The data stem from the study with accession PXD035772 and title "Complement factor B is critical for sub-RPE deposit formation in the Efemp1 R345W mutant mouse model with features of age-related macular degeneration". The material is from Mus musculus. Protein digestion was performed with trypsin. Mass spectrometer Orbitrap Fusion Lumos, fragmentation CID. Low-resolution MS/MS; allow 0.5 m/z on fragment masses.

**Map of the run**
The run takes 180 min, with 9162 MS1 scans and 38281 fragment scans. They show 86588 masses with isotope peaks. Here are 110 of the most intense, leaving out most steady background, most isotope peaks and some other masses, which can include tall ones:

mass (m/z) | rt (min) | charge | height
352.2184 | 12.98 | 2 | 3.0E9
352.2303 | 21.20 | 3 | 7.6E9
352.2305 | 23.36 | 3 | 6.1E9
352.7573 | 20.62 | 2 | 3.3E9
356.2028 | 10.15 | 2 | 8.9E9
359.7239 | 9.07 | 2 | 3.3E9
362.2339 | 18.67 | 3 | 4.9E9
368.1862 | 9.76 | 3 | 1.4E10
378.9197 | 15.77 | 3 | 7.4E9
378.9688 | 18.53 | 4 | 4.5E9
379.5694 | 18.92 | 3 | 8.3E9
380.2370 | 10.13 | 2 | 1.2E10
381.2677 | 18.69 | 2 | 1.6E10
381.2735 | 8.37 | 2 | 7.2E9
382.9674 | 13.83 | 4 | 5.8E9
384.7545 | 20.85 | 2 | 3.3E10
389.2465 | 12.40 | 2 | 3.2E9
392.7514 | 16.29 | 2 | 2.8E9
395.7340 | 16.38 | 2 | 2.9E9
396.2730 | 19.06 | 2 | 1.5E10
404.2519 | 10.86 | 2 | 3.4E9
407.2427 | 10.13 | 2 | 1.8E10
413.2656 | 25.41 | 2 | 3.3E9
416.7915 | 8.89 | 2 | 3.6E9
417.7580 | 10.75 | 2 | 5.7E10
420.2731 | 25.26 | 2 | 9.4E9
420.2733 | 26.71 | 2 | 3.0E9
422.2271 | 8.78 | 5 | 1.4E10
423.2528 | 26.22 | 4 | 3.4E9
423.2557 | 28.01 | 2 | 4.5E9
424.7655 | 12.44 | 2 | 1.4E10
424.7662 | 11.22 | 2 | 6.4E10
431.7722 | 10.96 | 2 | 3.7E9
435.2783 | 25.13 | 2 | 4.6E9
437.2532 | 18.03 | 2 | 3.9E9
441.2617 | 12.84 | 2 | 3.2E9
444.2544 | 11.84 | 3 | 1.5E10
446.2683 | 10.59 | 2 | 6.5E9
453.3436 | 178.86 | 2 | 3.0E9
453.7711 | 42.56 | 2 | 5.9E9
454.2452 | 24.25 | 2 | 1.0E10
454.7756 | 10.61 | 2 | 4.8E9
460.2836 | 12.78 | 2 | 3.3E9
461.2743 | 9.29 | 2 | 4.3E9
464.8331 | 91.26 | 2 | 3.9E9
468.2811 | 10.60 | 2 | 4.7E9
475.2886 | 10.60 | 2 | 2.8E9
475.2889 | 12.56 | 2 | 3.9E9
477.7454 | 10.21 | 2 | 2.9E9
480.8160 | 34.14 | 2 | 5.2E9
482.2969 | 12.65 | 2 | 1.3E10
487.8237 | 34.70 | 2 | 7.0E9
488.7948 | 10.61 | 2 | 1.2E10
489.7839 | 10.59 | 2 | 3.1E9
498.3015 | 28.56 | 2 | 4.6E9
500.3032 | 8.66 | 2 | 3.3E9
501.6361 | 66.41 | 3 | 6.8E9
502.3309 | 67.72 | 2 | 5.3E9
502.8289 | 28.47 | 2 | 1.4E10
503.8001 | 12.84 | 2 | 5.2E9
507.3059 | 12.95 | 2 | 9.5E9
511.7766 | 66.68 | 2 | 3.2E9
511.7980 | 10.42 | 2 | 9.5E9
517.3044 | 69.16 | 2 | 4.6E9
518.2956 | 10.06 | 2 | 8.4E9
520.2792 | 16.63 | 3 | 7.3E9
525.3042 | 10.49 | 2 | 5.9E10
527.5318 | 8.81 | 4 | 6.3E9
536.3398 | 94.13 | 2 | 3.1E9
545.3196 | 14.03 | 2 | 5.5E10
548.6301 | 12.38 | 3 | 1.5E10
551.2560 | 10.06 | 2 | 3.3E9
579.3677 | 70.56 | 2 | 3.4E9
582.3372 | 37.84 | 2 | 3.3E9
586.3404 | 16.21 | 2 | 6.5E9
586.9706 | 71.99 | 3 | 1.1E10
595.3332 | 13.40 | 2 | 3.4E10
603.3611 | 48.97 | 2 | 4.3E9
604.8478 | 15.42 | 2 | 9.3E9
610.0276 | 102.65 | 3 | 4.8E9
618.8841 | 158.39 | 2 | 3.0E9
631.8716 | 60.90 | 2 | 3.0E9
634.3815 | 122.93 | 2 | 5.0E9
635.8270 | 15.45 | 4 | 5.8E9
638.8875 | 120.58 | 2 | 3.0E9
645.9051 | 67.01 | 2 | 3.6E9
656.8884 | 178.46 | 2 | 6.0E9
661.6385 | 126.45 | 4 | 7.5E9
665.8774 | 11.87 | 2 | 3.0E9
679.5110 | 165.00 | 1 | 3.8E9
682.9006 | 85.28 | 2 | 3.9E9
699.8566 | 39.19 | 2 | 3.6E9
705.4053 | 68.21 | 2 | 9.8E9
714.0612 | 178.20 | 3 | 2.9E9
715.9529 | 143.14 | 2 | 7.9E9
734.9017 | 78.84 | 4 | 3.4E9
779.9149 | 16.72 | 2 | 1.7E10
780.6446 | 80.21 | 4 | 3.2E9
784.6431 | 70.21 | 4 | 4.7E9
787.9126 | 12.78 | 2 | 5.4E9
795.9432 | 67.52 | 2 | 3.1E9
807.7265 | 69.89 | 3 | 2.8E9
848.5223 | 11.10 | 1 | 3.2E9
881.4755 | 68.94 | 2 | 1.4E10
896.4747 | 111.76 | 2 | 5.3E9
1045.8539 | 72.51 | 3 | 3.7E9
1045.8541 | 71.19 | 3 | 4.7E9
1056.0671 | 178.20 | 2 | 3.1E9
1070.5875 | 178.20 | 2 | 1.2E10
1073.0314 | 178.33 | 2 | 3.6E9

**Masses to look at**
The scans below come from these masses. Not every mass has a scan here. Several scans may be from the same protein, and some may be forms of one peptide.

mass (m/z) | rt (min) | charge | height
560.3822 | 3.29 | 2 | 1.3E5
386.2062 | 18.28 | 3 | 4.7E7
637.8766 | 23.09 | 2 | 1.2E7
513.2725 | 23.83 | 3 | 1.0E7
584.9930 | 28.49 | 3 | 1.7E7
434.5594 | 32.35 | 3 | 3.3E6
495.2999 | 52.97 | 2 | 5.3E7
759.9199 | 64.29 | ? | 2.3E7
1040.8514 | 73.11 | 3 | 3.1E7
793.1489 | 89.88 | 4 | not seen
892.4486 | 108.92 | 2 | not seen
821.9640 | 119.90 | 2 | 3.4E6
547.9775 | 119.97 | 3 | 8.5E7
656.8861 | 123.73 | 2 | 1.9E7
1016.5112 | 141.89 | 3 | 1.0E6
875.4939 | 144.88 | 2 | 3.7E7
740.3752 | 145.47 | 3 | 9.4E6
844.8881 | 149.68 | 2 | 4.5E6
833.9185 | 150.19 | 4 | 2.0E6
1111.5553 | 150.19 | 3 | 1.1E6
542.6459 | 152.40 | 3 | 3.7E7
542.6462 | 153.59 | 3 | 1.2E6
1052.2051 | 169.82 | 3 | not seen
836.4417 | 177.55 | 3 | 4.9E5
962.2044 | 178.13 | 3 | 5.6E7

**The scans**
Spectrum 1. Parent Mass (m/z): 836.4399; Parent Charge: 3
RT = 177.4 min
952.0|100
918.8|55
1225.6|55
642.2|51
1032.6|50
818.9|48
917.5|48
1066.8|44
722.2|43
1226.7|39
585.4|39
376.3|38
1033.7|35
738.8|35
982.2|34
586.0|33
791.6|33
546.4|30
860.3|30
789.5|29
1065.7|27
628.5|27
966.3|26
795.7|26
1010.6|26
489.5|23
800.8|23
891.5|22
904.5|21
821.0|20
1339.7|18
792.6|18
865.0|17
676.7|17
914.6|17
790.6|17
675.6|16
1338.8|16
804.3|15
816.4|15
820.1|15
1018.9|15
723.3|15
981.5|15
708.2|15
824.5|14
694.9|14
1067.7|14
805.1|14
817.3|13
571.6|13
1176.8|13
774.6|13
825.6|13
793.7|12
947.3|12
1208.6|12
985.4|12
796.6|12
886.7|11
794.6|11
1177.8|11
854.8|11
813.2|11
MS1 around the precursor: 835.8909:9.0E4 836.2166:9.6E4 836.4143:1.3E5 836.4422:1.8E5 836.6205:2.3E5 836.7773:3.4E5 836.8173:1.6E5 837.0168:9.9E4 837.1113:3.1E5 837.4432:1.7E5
Suggested sequence: (tmt)-ANAAAYLQHLC(cam)FENEGIK(tmt)
Conf.: secure, 99%
From: Splicing regulator ARVCF (Arvcf, P98203)
Identified fragments:
376.3	y1
489.5	y2
546.4	y3
585.4	b9(2+)
628.5	b5
642.2	b10(2+)
675.6	y4
722.2	b11(2+)
738.8	y10(2+)
789.5	y5
790.6	y5+i
791.6	b6
792.6	b6+i
795.7	b12(2+)
860.3	b13(2+)
904.5	b7
981.5	b15(2+)
1032.6	b8
1033.7	b8+i
1065.7	y7
1066.8	b17(2+)
1208.6	y8-NH3
1225.6	y8
1226.7	y8+i
1338.8	y9

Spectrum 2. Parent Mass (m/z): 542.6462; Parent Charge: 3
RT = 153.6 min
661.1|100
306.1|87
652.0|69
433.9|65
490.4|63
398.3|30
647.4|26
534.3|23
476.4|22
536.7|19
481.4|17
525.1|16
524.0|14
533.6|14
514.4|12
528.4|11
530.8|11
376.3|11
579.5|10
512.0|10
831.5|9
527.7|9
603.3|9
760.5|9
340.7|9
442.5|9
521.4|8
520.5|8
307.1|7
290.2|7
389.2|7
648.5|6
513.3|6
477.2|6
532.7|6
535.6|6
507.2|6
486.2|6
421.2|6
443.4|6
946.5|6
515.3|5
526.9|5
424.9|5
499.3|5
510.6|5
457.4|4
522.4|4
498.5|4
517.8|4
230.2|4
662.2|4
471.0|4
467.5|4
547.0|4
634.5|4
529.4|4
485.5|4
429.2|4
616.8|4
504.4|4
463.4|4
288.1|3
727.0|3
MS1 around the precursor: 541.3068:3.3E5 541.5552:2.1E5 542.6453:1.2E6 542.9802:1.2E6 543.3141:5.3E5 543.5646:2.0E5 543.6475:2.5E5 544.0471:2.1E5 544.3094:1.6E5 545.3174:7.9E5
Suggested sequence: (tmt)-IVHTDALIIDMR
Conf.: secure, 99%
From: Retinol-binding protein 3 (Rbp3, P49194)
Identified fragments:
288.1	y2-H2O
306.1	y2
340.7	b4(2+)
398.3	b5(2+)
421.2	y3
433.9	b6(2+)
442.5	b2
481.4	b7-H2O(2+)
490.4	b7(2+)
534.3	y4
536.7	p-H2O(3+)
547.0	b8(2+)
579.5	b3
603.3	b9(2+)
647.4	y5
648.5	y5+i
652.0	b10-H2O(2+)
661.1	b10(2+)
760.5	y6
831.5	y7
946.5	y8

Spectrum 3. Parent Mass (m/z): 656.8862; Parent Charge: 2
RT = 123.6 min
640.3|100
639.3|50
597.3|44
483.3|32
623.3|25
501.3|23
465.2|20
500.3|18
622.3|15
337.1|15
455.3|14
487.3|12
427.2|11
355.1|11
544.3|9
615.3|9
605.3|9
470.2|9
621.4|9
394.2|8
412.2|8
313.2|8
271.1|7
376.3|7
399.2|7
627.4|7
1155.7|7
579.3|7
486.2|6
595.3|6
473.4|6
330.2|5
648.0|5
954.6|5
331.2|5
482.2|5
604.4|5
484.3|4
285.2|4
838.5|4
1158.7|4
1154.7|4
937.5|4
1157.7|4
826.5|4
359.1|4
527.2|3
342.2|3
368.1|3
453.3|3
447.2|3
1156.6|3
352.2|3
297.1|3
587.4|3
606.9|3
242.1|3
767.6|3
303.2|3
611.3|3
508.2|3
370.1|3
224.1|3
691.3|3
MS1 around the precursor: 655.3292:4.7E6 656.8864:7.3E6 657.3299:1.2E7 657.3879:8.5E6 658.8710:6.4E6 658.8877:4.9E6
Suggested sequence: (tmt)-EQGFFVK(tmt)
Conf.: probable, 90%
From: Neutral alpha-glucosidase C (Ganc, Q8BVW0)
Identified fragments:
376.3	y1
470.2	b2-NH3
487.3	b2
527.2	b3-NH3
544.3	b3
604.4	y3-H2O
605.3	y3-NH3
622.3	y3
691.3	b4
826.5	y5
838.5	b5
954.6	y6

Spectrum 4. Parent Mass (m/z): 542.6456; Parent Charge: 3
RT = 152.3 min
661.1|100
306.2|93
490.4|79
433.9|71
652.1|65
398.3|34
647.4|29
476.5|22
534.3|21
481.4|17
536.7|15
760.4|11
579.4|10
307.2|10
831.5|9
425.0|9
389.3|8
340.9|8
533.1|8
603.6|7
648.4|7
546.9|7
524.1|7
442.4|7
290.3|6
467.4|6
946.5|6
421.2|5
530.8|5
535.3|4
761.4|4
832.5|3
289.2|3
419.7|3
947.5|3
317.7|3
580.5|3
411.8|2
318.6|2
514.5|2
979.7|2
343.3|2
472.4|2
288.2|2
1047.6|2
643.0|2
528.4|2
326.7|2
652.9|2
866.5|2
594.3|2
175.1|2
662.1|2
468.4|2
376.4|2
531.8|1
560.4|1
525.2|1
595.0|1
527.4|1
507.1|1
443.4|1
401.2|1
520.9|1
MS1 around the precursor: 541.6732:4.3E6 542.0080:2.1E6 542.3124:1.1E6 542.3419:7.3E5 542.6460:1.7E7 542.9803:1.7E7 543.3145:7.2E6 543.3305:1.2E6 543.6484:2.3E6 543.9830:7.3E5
The same precursor as scan 2. Shared peaks include that scan's b10(2+), y2, y3, y4, y5, y6, y7 and y8.
Suggested sequence: (tmt)-IVHTDALIIDMR
Conf.: secure, 99%
From: Retinol-binding protein 3 (Rbp3, P49194)
Identified fragments:
289.2	y2-NH3
290.3	b3(2+)
306.2	y2
340.9	b4(2+)
398.3	b5(2+)
421.2	y3
425.0	b6-H2O(2+)
433.9	b6(2+)
442.4	b2
443.4	b2+i
481.4	b7-H2O(2+)
490.4	b7(2+)
534.3	y4
535.3	y4+i
536.7	p-H2O(3+)
546.9	b8(2+)
579.4	b3
580.5	b3+i
603.6	b9(2+)
647.4	y5
648.4	y5+i
652.1	b10-H2O(2+)
661.1	b10(2+)
760.4	y6
761.4	y6+i
831.5	y7
832.5	y7+i
866.5	b6
946.5	y8
947.5	y8+i
1047.6	y9

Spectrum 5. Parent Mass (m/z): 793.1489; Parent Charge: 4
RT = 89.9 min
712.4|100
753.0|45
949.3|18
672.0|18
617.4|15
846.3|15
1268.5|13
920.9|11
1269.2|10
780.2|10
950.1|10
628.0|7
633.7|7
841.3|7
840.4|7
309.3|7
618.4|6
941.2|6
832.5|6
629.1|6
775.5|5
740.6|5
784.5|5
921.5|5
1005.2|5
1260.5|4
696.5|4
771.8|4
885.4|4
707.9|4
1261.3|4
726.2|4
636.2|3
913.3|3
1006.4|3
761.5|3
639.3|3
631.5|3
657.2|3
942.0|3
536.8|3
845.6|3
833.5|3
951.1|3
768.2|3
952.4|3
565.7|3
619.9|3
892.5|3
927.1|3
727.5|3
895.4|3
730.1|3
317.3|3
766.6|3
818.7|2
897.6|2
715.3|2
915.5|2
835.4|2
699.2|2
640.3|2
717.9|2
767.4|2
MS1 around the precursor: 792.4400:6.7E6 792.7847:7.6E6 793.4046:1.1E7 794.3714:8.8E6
Suggested sequence: no reliable match

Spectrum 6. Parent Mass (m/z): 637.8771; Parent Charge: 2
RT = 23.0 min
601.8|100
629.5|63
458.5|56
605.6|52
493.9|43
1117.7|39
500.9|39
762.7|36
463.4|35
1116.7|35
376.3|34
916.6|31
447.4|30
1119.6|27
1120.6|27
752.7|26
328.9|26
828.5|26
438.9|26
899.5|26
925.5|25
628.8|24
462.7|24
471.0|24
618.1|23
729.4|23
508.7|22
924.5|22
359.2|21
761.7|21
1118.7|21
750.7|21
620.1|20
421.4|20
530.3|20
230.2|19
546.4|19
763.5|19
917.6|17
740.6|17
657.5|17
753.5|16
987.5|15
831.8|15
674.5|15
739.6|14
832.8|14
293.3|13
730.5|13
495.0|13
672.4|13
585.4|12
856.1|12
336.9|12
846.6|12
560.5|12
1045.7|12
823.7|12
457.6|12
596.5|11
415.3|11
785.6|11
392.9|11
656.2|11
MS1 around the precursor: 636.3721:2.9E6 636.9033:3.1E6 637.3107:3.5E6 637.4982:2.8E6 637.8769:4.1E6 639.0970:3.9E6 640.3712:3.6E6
Suggested sequence: (tmt)-ENQQVAK(tmt)
Conf.: probable, 95%
From: Ran guanine nucleotide release factor (Rangrf, Q9JIB0)
Identified fragments:
359.2	b1
376.3	y1
447.4	y2
546.4	y3
628.8	p-H2O(2+)
674.5	y4
729.4	b4
730.5	b4+i
828.5	b5
899.5	b6
916.6	y6
917.6	y6+i

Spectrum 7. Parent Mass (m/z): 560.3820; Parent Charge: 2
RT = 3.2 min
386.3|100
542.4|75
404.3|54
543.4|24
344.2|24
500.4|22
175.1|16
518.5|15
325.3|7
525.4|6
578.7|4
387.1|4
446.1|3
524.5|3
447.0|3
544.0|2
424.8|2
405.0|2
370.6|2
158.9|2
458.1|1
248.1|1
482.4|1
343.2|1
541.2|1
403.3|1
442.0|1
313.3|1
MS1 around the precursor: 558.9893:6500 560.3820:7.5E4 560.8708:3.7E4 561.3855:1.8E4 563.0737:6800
Suggested sequence: no peptide assigned

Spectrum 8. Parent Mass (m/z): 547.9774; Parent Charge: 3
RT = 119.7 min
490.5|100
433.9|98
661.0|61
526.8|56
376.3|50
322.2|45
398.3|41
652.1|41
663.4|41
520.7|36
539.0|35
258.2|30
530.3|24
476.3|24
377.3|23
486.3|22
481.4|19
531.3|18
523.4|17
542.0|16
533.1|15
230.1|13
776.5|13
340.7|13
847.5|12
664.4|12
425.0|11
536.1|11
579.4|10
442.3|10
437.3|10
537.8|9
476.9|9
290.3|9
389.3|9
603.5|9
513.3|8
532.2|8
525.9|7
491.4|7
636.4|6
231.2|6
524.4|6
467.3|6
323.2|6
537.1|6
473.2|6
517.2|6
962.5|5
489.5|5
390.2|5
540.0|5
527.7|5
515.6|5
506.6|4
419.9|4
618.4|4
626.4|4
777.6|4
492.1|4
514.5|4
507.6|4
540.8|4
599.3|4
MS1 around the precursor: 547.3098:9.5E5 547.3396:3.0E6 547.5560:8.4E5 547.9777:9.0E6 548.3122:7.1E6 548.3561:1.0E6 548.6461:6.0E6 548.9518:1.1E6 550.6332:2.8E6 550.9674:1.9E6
Relative to scan 2, this peptide measures about 15.99 Da heavier. Recurring here: that scan's b2, b3, b4(2+), b5(2+), b6(2+), b7(2+), b9(2+) and b10(2+). Moved by the same mass: that scan's y2 to 322.2, y3 to 437.3, y5 to 663.4, y6 to 776.5, y7 to 847.5.
Suggested sequence: (tmt)-IVHTDALIIDM(ox)R
Conf.: secure, 99%
From: Retinol-binding protein 3 (Rbp3, P49194)
Identified fragments:
290.3	b3(2+)
322.2	y2
340.7	b4(2+)
398.3	b5(2+)
433.9	b6(2+)
437.3	y3
442.3	b2
490.5	b7(2+)
523.4	y9-H2O(2+)
542.0	p-H2O(3+)
579.4	b3
603.5	b9(2+)
652.1	b10-H2O(2+)
661.0	b10(2+)
663.4	y5
664.4	y5+i
776.5	y6
847.5	y7
962.5	y8

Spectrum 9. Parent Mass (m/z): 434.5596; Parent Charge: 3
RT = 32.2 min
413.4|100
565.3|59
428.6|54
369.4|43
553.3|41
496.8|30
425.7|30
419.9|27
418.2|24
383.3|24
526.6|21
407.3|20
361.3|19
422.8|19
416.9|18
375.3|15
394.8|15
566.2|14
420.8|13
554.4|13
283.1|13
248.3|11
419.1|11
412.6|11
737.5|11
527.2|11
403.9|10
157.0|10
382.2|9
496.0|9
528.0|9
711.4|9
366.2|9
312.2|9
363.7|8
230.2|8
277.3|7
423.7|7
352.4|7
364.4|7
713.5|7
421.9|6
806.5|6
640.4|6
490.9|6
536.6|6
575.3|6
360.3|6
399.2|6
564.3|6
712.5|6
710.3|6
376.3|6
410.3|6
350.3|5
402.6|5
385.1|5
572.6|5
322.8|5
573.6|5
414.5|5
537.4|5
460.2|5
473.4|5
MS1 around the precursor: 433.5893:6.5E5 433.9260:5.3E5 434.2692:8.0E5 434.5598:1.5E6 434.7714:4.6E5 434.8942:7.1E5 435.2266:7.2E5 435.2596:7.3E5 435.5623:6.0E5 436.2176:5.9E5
Suggested sequence: (tmt)-MGM(ox)PSGLAHR
Conf.: probable, 95%
From: Pyrroline-5-carboxylate reductase 3 (Pycr3, Q9DCC4)
Identified fragments:
277.3	y5(2+)
312.2	y2
361.3	b1
366.2	y3-NH3 or b5-H2O(2+)
369.4	y7(2+)
375.3	b5(2+)
383.3	y3
394.8	b6-H2O(2+)
403.9	b6(2+)
418.2	b2
428.6	p-H2O(3+)
460.2	b7(2+)
496.0	b8(2+)
553.3	y5
554.4	y5+i
564.3	b9(2+)
565.3	b3
566.2	b3+i
640.4	y6
737.5	y7
806.5	b6

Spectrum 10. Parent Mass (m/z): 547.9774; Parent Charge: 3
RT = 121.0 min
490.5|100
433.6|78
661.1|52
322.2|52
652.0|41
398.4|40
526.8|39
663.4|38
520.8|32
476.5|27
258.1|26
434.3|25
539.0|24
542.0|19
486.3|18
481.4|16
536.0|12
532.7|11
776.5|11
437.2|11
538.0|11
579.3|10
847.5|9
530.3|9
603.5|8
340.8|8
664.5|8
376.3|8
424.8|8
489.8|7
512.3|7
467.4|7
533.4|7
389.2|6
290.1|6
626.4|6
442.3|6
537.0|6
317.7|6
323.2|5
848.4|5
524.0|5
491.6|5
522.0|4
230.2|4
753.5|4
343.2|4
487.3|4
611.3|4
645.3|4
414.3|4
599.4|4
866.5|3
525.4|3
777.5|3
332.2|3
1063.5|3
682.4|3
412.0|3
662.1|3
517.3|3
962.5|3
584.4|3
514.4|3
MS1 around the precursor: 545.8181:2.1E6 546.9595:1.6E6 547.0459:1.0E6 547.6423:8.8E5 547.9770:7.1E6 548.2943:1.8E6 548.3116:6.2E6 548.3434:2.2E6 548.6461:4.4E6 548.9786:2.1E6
Same precursor as scan 8. Shared peaks include that scan's b9(2+), b10(2+), y2, y3, y5, y6, y7 and y8.
Suggested sequence: (tmt)-IVHTDALIIDM(ox)R
Conf.: secure, 99%
From: Retinol-binding protein 3 (Rbp3, P49194)
Identified fragments:
322.2	y2
340.8	b4(2+)
343.2	b1
398.4	b5(2+)
414.3	a2
433.6	b6(2+)
437.2	y3
442.3	b2
481.4	b7-H2O(2+)
490.5	b7(2+)
532.7	y9(2+)
538.0	b8-H2O(2+)
542.0	p-H2O(3+)
579.3	b3
603.5	b9(2+)
652.0	b10-H2O(2+)
661.1	b10(2+)
663.4	y5
664.5	y5+i
776.5	y6
847.5	y7
848.4	y7+i
866.5	b6
962.5	y8
1063.5	y9

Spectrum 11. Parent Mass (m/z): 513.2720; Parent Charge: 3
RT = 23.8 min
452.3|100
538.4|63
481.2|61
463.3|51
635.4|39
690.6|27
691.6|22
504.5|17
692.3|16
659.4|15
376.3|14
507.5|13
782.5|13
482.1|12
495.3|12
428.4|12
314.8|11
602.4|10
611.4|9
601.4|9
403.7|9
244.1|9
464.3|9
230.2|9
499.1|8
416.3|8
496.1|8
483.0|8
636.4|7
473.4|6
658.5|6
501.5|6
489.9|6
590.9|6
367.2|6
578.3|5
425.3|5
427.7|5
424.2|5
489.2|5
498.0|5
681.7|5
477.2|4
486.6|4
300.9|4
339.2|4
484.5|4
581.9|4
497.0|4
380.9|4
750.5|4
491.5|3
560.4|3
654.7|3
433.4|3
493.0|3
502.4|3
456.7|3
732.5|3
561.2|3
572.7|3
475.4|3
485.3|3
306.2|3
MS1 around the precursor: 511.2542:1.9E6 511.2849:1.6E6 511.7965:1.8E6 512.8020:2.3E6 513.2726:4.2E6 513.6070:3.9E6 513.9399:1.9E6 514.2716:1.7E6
Suggested sequence: (tmt)-RIEC(cam)DGDSK(tmt)
Conf.: secure, 99%
From: TP53-binding protein 1 (Tp53bp1, P70399)
Identified fragments:
314.8	b3(2+)
376.3	y1
452.3	b5(2+)
463.3	y2
464.3	y2+i
481.2	b6(2+)
507.5	p-H2O(3+)
538.4	b7(2+)
560.4	y3-H2O
578.3	y3
611.4	b3-NH3
635.4	y4
636.4	y4+i
750.5	y5

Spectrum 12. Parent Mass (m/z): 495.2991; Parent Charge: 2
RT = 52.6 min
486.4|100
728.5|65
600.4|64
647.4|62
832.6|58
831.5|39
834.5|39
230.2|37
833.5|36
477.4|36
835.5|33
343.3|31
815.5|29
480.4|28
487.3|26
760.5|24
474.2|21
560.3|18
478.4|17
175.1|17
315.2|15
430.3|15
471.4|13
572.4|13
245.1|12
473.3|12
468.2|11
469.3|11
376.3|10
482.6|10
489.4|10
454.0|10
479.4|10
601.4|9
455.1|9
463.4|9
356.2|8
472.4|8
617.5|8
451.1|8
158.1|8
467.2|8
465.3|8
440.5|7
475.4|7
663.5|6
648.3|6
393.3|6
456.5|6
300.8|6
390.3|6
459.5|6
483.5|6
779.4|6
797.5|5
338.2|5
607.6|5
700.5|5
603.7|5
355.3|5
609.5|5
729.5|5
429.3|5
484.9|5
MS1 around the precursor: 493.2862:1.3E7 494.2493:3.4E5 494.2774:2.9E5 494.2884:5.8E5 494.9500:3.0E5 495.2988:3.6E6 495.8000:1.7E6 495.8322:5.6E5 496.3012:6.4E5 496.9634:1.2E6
Suggested sequence: (tmt)-LSGLQSR
Conf.: secure, 98%
From: Retinol-binding protein 3 (Rbp3, P49194)
Identified fragments:
158.1	y1-NH3
175.1	y1
245.1	y2-NH3
315.2	a1
343.3	b1
390.3	y3
430.3	b2
486.4	p-H2O(2+)
487.3	b3
560.3	y5
600.4	b4
601.4	b4+i
647.4	y6
648.3	y6+i
700.5	a5
728.5	b5
729.5	b5+i
797.5	b6-H2O
815.5	b6

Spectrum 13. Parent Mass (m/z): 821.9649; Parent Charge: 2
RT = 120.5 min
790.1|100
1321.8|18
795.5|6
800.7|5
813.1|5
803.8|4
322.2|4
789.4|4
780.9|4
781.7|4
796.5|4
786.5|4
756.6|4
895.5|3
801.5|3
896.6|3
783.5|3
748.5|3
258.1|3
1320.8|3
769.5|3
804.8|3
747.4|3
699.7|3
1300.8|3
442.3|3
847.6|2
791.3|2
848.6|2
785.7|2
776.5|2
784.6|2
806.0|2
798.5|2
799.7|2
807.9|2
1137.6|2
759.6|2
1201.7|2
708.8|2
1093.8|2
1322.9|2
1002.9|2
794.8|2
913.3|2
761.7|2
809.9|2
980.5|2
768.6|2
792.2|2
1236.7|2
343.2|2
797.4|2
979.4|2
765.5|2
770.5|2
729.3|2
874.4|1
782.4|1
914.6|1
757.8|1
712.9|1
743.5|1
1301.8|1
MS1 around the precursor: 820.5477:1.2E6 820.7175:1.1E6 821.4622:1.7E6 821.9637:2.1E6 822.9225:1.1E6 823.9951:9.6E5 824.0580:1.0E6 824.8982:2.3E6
Suggested sequence: (tmt)-IVHTDALIIDM(ox)R at M+1
Conf.: uncertain, 60%
From: Retinol-binding protein 3 (Rbp3, P49194), if the peptide is right
Identified fragments:
322.2	y2
442.3	b2
759.6	y6-NH3
776.5	y6
795.5	b5
796.5	b5+i
847.6	y7
1320.8	b10

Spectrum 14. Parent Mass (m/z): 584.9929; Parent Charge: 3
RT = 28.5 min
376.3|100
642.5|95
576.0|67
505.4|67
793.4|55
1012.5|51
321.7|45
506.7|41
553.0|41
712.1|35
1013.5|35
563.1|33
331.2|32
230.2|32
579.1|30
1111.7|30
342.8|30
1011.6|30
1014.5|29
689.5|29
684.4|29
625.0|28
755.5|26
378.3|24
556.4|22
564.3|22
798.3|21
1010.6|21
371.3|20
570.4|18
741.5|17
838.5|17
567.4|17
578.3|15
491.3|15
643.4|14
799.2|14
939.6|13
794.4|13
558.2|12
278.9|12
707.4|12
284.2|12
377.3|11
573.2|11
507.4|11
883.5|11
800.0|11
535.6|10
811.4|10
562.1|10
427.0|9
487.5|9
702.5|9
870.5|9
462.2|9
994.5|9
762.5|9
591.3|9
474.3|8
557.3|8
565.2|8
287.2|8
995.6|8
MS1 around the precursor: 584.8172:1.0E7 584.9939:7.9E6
Suggested sequence: (tmt)-LEGLLQM(ox)AM(ox)EK(tmt)
Conf.: probable, 95%
From: PNMA family member 6E (Pnma6e, A0A140LIU8)
Identified fragments:
376.3	y1
377.3	y1+i
378.3	b5(2+)
505.4	y2
556.4	y7(2+)
579.1	p-H2O(3+)
625.0	b9(2+)
642.5	b4
643.4	b4+i
689.5	b10(2+)
755.5	b5
870.5	y5
883.5	b6
1012.5	b7-H2O
1013.5	b7-H2O+i
1111.7	y7

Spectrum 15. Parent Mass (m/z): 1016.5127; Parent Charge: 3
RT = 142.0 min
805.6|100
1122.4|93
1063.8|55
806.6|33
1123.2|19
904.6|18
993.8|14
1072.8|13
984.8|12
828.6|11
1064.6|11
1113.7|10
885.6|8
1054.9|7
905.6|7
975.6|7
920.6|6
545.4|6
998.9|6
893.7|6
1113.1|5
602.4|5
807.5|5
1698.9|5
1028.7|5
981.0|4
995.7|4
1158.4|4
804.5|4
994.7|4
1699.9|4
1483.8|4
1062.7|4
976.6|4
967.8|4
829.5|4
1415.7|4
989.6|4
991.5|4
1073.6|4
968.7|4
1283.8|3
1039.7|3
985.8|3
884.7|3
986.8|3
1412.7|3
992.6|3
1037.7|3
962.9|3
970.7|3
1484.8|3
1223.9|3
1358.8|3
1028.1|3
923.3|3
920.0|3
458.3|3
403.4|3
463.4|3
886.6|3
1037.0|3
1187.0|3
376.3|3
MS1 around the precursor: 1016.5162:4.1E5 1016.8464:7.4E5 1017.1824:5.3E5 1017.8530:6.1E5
Suggested sequence: (tmt)-DLSGPEGPGPFEASQSAESAVPASSSK(tmt)
Conf.: secure, 99%
From: Microtubule-associated protein 1A (Map1a, Q9QYR6)
Identified fragments:
376.3	y1
403.4	y6(2+)
458.3	b2
463.4	y2
545.4	b3
602.4	b4
805.6	y6
806.6	y6+i
828.6	b6
829.5	b6+i
885.6	b7
893.7	b16(2+)
904.6	y7
905.6	y7+i
975.6	y8
976.6	y8+i
984.8	b18-H2O(2+)
993.8	b18(2+)
1028.1	b19-H2O(2+)
1039.7	b9
1062.7	y9
1063.8	b20-H2O(2+)
1072.8	b20(2+)
1122.4	b21(2+)
1223.9	y23(2+)
1283.8	b11
1412.7	b12
1483.8	b13
1484.8	b13+i
1698.9	b15
1699.9	b15+i

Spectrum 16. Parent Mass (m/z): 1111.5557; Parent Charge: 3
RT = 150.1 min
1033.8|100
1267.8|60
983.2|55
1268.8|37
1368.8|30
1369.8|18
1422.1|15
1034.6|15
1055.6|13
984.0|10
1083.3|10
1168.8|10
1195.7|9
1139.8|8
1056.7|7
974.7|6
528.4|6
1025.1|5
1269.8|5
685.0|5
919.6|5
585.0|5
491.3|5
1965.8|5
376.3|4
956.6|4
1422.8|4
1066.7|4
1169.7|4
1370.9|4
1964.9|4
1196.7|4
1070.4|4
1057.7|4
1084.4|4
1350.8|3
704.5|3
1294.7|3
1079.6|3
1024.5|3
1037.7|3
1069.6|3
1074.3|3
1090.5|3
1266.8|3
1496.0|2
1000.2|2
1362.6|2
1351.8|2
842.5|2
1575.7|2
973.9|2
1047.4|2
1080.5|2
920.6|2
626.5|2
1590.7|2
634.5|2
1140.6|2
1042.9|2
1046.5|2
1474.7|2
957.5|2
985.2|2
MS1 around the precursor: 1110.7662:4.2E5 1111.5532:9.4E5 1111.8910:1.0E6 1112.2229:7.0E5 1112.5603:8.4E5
Suggested sequence: (tmt)-LPADSENVLVTPSQDDQVEM(ox)SQNVDK(tmt)
Conf.: secure, 99%
From: TP53-binding protein 1 (Tp53bp1, P70399)
Identified fragments:
376.3	y1
491.3	y2
626.5	b4
704.5	y4
842.5	b6
919.6	y6
920.6	y6+i
956.6	b7
957.5	b7+i
983.2	y15(2+)
1033.8	y16(2+)
1055.6	b8
1056.7	b8+i
1066.7	y7
1069.6	b18(2+)
1083.3	y17(2+)
1139.8	y18(2+)
1168.8	b9
1169.7	b9+i
1195.7	y8
1196.7	y8+i
1267.8	b10
1268.8	b10+i
1294.7	y9
1350.8	b11-H2O
1368.8	b11
1369.8	b11+i
1422.1	b24(2+)
1422.8	y10
1496.0	y25(2+)
1964.9	y15
1965.8	y15+i

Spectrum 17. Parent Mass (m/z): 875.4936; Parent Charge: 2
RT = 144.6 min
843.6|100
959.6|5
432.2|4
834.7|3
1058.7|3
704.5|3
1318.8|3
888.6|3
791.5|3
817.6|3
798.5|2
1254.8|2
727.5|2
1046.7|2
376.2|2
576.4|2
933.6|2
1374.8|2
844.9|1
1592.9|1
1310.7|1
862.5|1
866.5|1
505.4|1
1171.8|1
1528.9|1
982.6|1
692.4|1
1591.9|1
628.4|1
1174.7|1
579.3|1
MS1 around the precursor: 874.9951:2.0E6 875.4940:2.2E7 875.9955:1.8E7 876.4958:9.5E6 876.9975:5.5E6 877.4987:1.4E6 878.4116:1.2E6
Suggested sequence: (tmt)-SDM(ox)IVAAIQAEK(tmt)
Conf.: secure, 99%
From: Histone H1.0 (H1-0, P10922)
Identified fragments:
376.2	y1
432.2	b2
505.4	y2
576.4	y3
579.3	b3
692.4	b4
704.5	y4
791.5	b5
817.6	y5
862.5	b6
888.6	y6
933.6	b7
959.6	y7
1046.7	b8
1058.7	y8
1174.7	b9
1318.8	y10
1374.8	b11

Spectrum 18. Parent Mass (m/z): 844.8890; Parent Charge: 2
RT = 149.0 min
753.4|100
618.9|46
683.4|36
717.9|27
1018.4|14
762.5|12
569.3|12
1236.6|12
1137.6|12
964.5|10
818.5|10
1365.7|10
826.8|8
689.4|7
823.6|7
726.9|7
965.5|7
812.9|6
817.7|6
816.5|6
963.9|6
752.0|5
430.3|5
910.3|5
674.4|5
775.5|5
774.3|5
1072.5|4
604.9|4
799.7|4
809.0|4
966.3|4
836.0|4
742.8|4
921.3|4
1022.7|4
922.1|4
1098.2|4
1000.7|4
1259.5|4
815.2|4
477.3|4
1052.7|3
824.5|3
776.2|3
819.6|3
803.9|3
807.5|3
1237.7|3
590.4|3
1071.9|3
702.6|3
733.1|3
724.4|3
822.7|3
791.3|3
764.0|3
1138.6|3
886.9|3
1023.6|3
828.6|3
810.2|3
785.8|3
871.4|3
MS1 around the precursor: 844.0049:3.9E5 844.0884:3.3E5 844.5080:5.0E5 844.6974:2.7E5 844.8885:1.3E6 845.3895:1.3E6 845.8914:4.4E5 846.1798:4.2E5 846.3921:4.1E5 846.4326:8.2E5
Suggested sequence: (tmt)-TVC(cam)VEM(ox)GDVESAF
Conf.: probable, 90%
From: 4-trimethylaminobutyraldehyde dehydrogenase (Aldh9a1, Q9JLJ2)
Identified fragments:
430.3	b2
590.4	b3
689.4	b4
724.4	y7
818.5	b5
819.6	b5+i
836.0	p-H2O(2+)
871.4	y8
965.5	b6
1137.6	b8
1138.6	b8+i
1236.6	b9
1237.7	b9+i
1259.5	y11
1365.7	b10

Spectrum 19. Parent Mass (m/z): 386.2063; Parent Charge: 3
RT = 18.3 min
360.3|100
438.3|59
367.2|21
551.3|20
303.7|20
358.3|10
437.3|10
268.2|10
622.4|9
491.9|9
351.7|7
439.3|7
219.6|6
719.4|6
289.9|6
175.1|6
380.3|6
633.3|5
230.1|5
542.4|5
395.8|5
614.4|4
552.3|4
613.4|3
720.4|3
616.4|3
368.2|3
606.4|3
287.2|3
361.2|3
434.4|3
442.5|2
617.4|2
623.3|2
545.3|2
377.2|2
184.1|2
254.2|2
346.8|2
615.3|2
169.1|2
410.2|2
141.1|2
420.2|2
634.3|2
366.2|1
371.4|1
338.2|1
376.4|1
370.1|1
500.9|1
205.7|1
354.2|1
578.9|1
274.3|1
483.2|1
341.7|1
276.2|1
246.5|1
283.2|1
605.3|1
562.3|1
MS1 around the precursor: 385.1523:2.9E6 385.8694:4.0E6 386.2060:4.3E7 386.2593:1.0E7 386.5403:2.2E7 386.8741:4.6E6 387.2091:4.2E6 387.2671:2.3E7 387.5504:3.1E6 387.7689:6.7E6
Suggested sequence: (tmt)-HAPANFDR
Conf.: secure, 99%
From: Uroplakin-3b-like protein 1 (Upk3bl1, Q9D701)
Identified fragments:
175.1	y1
184.1	b1(2+)
268.2	b3(2+)
303.7	b4(2+)
360.3	y6(2+)
367.2	b1
368.2	b1+i
395.8	y7(2+)
434.4	b6(2+)
437.3	y3
438.3	b2
439.3	b2+i
491.9	b7(2+)
551.3	y4
552.3	y4+i
606.4	b4
622.4	y5
623.3	y5+i
719.4	y6

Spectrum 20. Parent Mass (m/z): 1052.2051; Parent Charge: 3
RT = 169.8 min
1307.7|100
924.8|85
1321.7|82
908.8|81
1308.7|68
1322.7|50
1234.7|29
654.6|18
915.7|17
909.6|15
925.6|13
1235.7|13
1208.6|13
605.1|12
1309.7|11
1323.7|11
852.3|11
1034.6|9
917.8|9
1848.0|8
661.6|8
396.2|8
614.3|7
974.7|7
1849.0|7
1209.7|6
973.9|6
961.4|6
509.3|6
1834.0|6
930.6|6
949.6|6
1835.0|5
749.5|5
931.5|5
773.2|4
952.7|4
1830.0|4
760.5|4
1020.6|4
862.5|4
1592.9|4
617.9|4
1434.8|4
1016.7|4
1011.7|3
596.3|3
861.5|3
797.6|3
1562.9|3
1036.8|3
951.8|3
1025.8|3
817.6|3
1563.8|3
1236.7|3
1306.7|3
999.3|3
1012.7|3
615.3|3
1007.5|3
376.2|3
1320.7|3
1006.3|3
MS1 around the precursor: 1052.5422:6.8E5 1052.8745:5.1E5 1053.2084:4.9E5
Suggested sequence: (tmt)-TEATQGLDYVPSAGTISPTSSLEEDK(tmt)
Conf.: secure, 99%
From: Microtubule-associated protein 1A (Map1a, Q9QYR6)
Identified fragments:
376.2	y1
605.1	b9(2+)
614.3	b4-H2O
615.3	b4-H2O+i
617.9	y9(2+)
654.6	b10(2+)
661.6	y10(2+)
749.5	y4
760.5	b5
817.6	b6
852.3	b15-H2O(2+)
862.5	y5
908.8	b16-H2O(2+)
915.7	y16-H2O(2+)
917.8	b16(2+)
924.8	y16(2+)
930.6	b7
949.6	y6
1208.6	b9
1209.7	b9+i
1234.7	y9
1235.7	y9+i
1307.7	b10
1308.7	b10+i
1321.7	y10
1322.7	y10+i
1434.8	y11
1562.9	b13
1563.8	b13+i
1592.9	y13
1830.0	y16-H2O
1834.0	b16
1835.0	b16+i
1848.0	y16
1849.0	y16+i

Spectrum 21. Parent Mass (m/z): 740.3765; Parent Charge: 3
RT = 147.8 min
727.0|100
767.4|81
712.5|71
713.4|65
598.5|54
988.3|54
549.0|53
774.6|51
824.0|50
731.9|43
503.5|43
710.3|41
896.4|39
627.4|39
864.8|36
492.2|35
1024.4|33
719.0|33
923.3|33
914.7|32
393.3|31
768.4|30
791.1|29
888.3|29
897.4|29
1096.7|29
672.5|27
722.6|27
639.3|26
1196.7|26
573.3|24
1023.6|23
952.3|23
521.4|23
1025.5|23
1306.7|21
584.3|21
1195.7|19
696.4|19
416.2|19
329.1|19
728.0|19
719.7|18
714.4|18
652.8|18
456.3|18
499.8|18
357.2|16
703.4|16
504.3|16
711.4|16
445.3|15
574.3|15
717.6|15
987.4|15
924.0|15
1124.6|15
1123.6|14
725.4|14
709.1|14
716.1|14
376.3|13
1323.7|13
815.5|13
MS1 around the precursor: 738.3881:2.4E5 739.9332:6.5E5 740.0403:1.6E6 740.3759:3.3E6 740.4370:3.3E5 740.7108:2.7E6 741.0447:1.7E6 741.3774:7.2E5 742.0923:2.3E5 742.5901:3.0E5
Suggested sequence: (tmt)-VSPNLPC(cam)VVQEGAM(ox)VM(ox)AR
Conf.: secure, 99%
From: Pyrroline-5-carboxylate reductase 3 (Pycr3, Q9DCC4)
Identified fragments:
329.1	b1
393.3	y3
416.2	b2
492.2	y4
598.5	b9(2+)
627.4	b4
639.3	y5
710.3	y6
711.4	y6+i
727.0	b11(2+)
767.4	y7
768.4	y7+i
791.1	b13(2+)
864.8	b14(2+)
896.4	y8
987.4	b16(2+)
1024.4	y9
1025.5	y9+i
1096.7	b8
1123.6	y10
1195.7	b9
1323.7	b10

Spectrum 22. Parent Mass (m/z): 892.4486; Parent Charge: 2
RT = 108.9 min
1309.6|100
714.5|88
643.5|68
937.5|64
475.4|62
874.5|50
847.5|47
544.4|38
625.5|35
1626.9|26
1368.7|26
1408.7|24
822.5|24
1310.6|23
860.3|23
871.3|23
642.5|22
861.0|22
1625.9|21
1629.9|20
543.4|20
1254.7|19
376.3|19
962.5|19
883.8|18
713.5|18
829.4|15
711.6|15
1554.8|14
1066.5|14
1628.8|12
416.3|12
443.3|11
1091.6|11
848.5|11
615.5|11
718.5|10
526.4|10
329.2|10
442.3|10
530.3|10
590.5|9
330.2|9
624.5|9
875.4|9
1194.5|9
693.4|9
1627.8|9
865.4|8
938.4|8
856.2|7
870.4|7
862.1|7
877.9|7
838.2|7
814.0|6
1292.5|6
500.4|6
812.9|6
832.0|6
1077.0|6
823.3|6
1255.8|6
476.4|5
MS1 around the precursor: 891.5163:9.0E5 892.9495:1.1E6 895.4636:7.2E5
Suggested sequence: (tmt)-WNYEDEQDVK(tmt)
Conf.: secure, 99%
From: Neutral alpha-glucosidase C (Ganc, Q8BVW0)
Identified fragments:
376.3	y1
416.3	b1
475.4	y2
476.4	y2+i
530.3	b2
590.5	y3
693.4	b3
718.5	y4
822.5	b4
823.3	b4+i
847.5	y5
848.5	y5+i
883.8	p-H2O(2+)
937.5	b5
938.4	b5+i
962.5	y6
1066.5	b6
1091.6	y7
1194.5	b7
1254.7	y8
1255.8	y8+i
1292.5	b8-NH3
1309.6	b8
1310.6	b8+i
1368.7	y9
1408.7	b9

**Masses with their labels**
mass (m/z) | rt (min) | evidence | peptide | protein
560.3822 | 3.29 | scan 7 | unlabelled | -
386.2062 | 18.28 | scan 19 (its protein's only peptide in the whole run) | (tmt)-HAPANFDR | Upk3bl1 (rests on one peptide)
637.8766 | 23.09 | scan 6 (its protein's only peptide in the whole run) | (tmt)-ENQQVAK(tmt) | Rangrf (rests on one peptide)
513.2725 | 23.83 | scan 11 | (tmt)-RIEC(cam)DGDSK(tmt) | Tp53bp1
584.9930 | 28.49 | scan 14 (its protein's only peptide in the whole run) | (tmt)-LEGLLQM(ox)AM(ox)EK(tmt) | Pnma6e (rests on one peptide)
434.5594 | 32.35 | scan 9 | (tmt)-MGM(ox)PSGLAHR | Pycr3
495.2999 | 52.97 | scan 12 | (tmt)-LSGLQSR | Rbp3
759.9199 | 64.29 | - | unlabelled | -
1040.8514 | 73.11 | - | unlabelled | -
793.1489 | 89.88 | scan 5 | unlabelled | -
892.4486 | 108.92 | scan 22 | (tmt)-WNYEDEQDVK(tmt) | Ganc
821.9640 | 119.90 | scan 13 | (tmt)-IVHTDALIIDM(ox)R at M+1 (uncertain) | Rbp3, if the peptide is right
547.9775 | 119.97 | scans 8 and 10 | (tmt)-IVHTDALIIDM(ox)R | Rbp3
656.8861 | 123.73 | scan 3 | (tmt)-EQGFFVK(tmt) | Ganc
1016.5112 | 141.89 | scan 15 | (tmt)-DLSGPEGPGPFEASQSAESAVPASSSK(tmt) | Map1a
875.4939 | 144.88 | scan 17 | (tmt)-SDM(ox)IVAAIQAEK(tmt) | H1-0
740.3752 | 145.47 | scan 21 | (tmt)-VSPNLPC(cam)VVQEGAM(ox)VM(ox)AR | Pycr3
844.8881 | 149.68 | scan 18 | (tmt)-TVC(cam)VEM(ox)GDVESAF | Aldh9a1
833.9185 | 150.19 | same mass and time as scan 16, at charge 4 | (tmt)-LPADSENVLVTPSQDDQVEM(ox)SQNVDK(tmt) | Tp53bp1
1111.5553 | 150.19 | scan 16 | (tmt)-LPADSENVLVTPSQDDQVEM(ox)SQNVDK(tmt) | Tp53bp1
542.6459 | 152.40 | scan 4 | (tmt)-IVHTDALIIDMR | Rbp3
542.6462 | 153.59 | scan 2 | (tmt)-IVHTDALIIDMR | Rbp3
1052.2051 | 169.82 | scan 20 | (tmt)-TEATQGLDYVPSAGTISPTSSLEEDK(tmt) | Map1a
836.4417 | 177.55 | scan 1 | (tmt)-ANAAAYLQHLC(cam)FENEGIK(tmt) | Arvcf
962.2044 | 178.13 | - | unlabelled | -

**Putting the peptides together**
- Scans 2, 4, 8, 10 and 12: 2 peptides of Retinol-binding protein 3 (Rbp3, P49194). These scans cover residues 963-969 and 1069-1080 of its 1234 residues. Scan 13 may belong here too.
- Scans 3 and 22: 2 peptides of Neutral alpha-glucosidase C (Ganc, Q8BVW0). These scans cover residues 354-363 and 438-444 of its 898 residues.
- Scans 9 and 21: 2 peptides of Pyrroline-5-carboxylate reductase 3 (Pycr3, Q9DCC4). These scans cover residues 123-140 and 198-207 of its 274 residues.
- Scans 11 and 16: 2 peptides of TP53-binding protein 1 (Tp53bp1, P70399). These scans cover residues 559-584 and 801-809 of its 1969 residues.
- Scans 15 and 20: 2 peptides of Microtubule-associated protein 1A (Map1a, Q9QYR6). These scans cover residues 773-799 and 879-904 of its 2776 residues.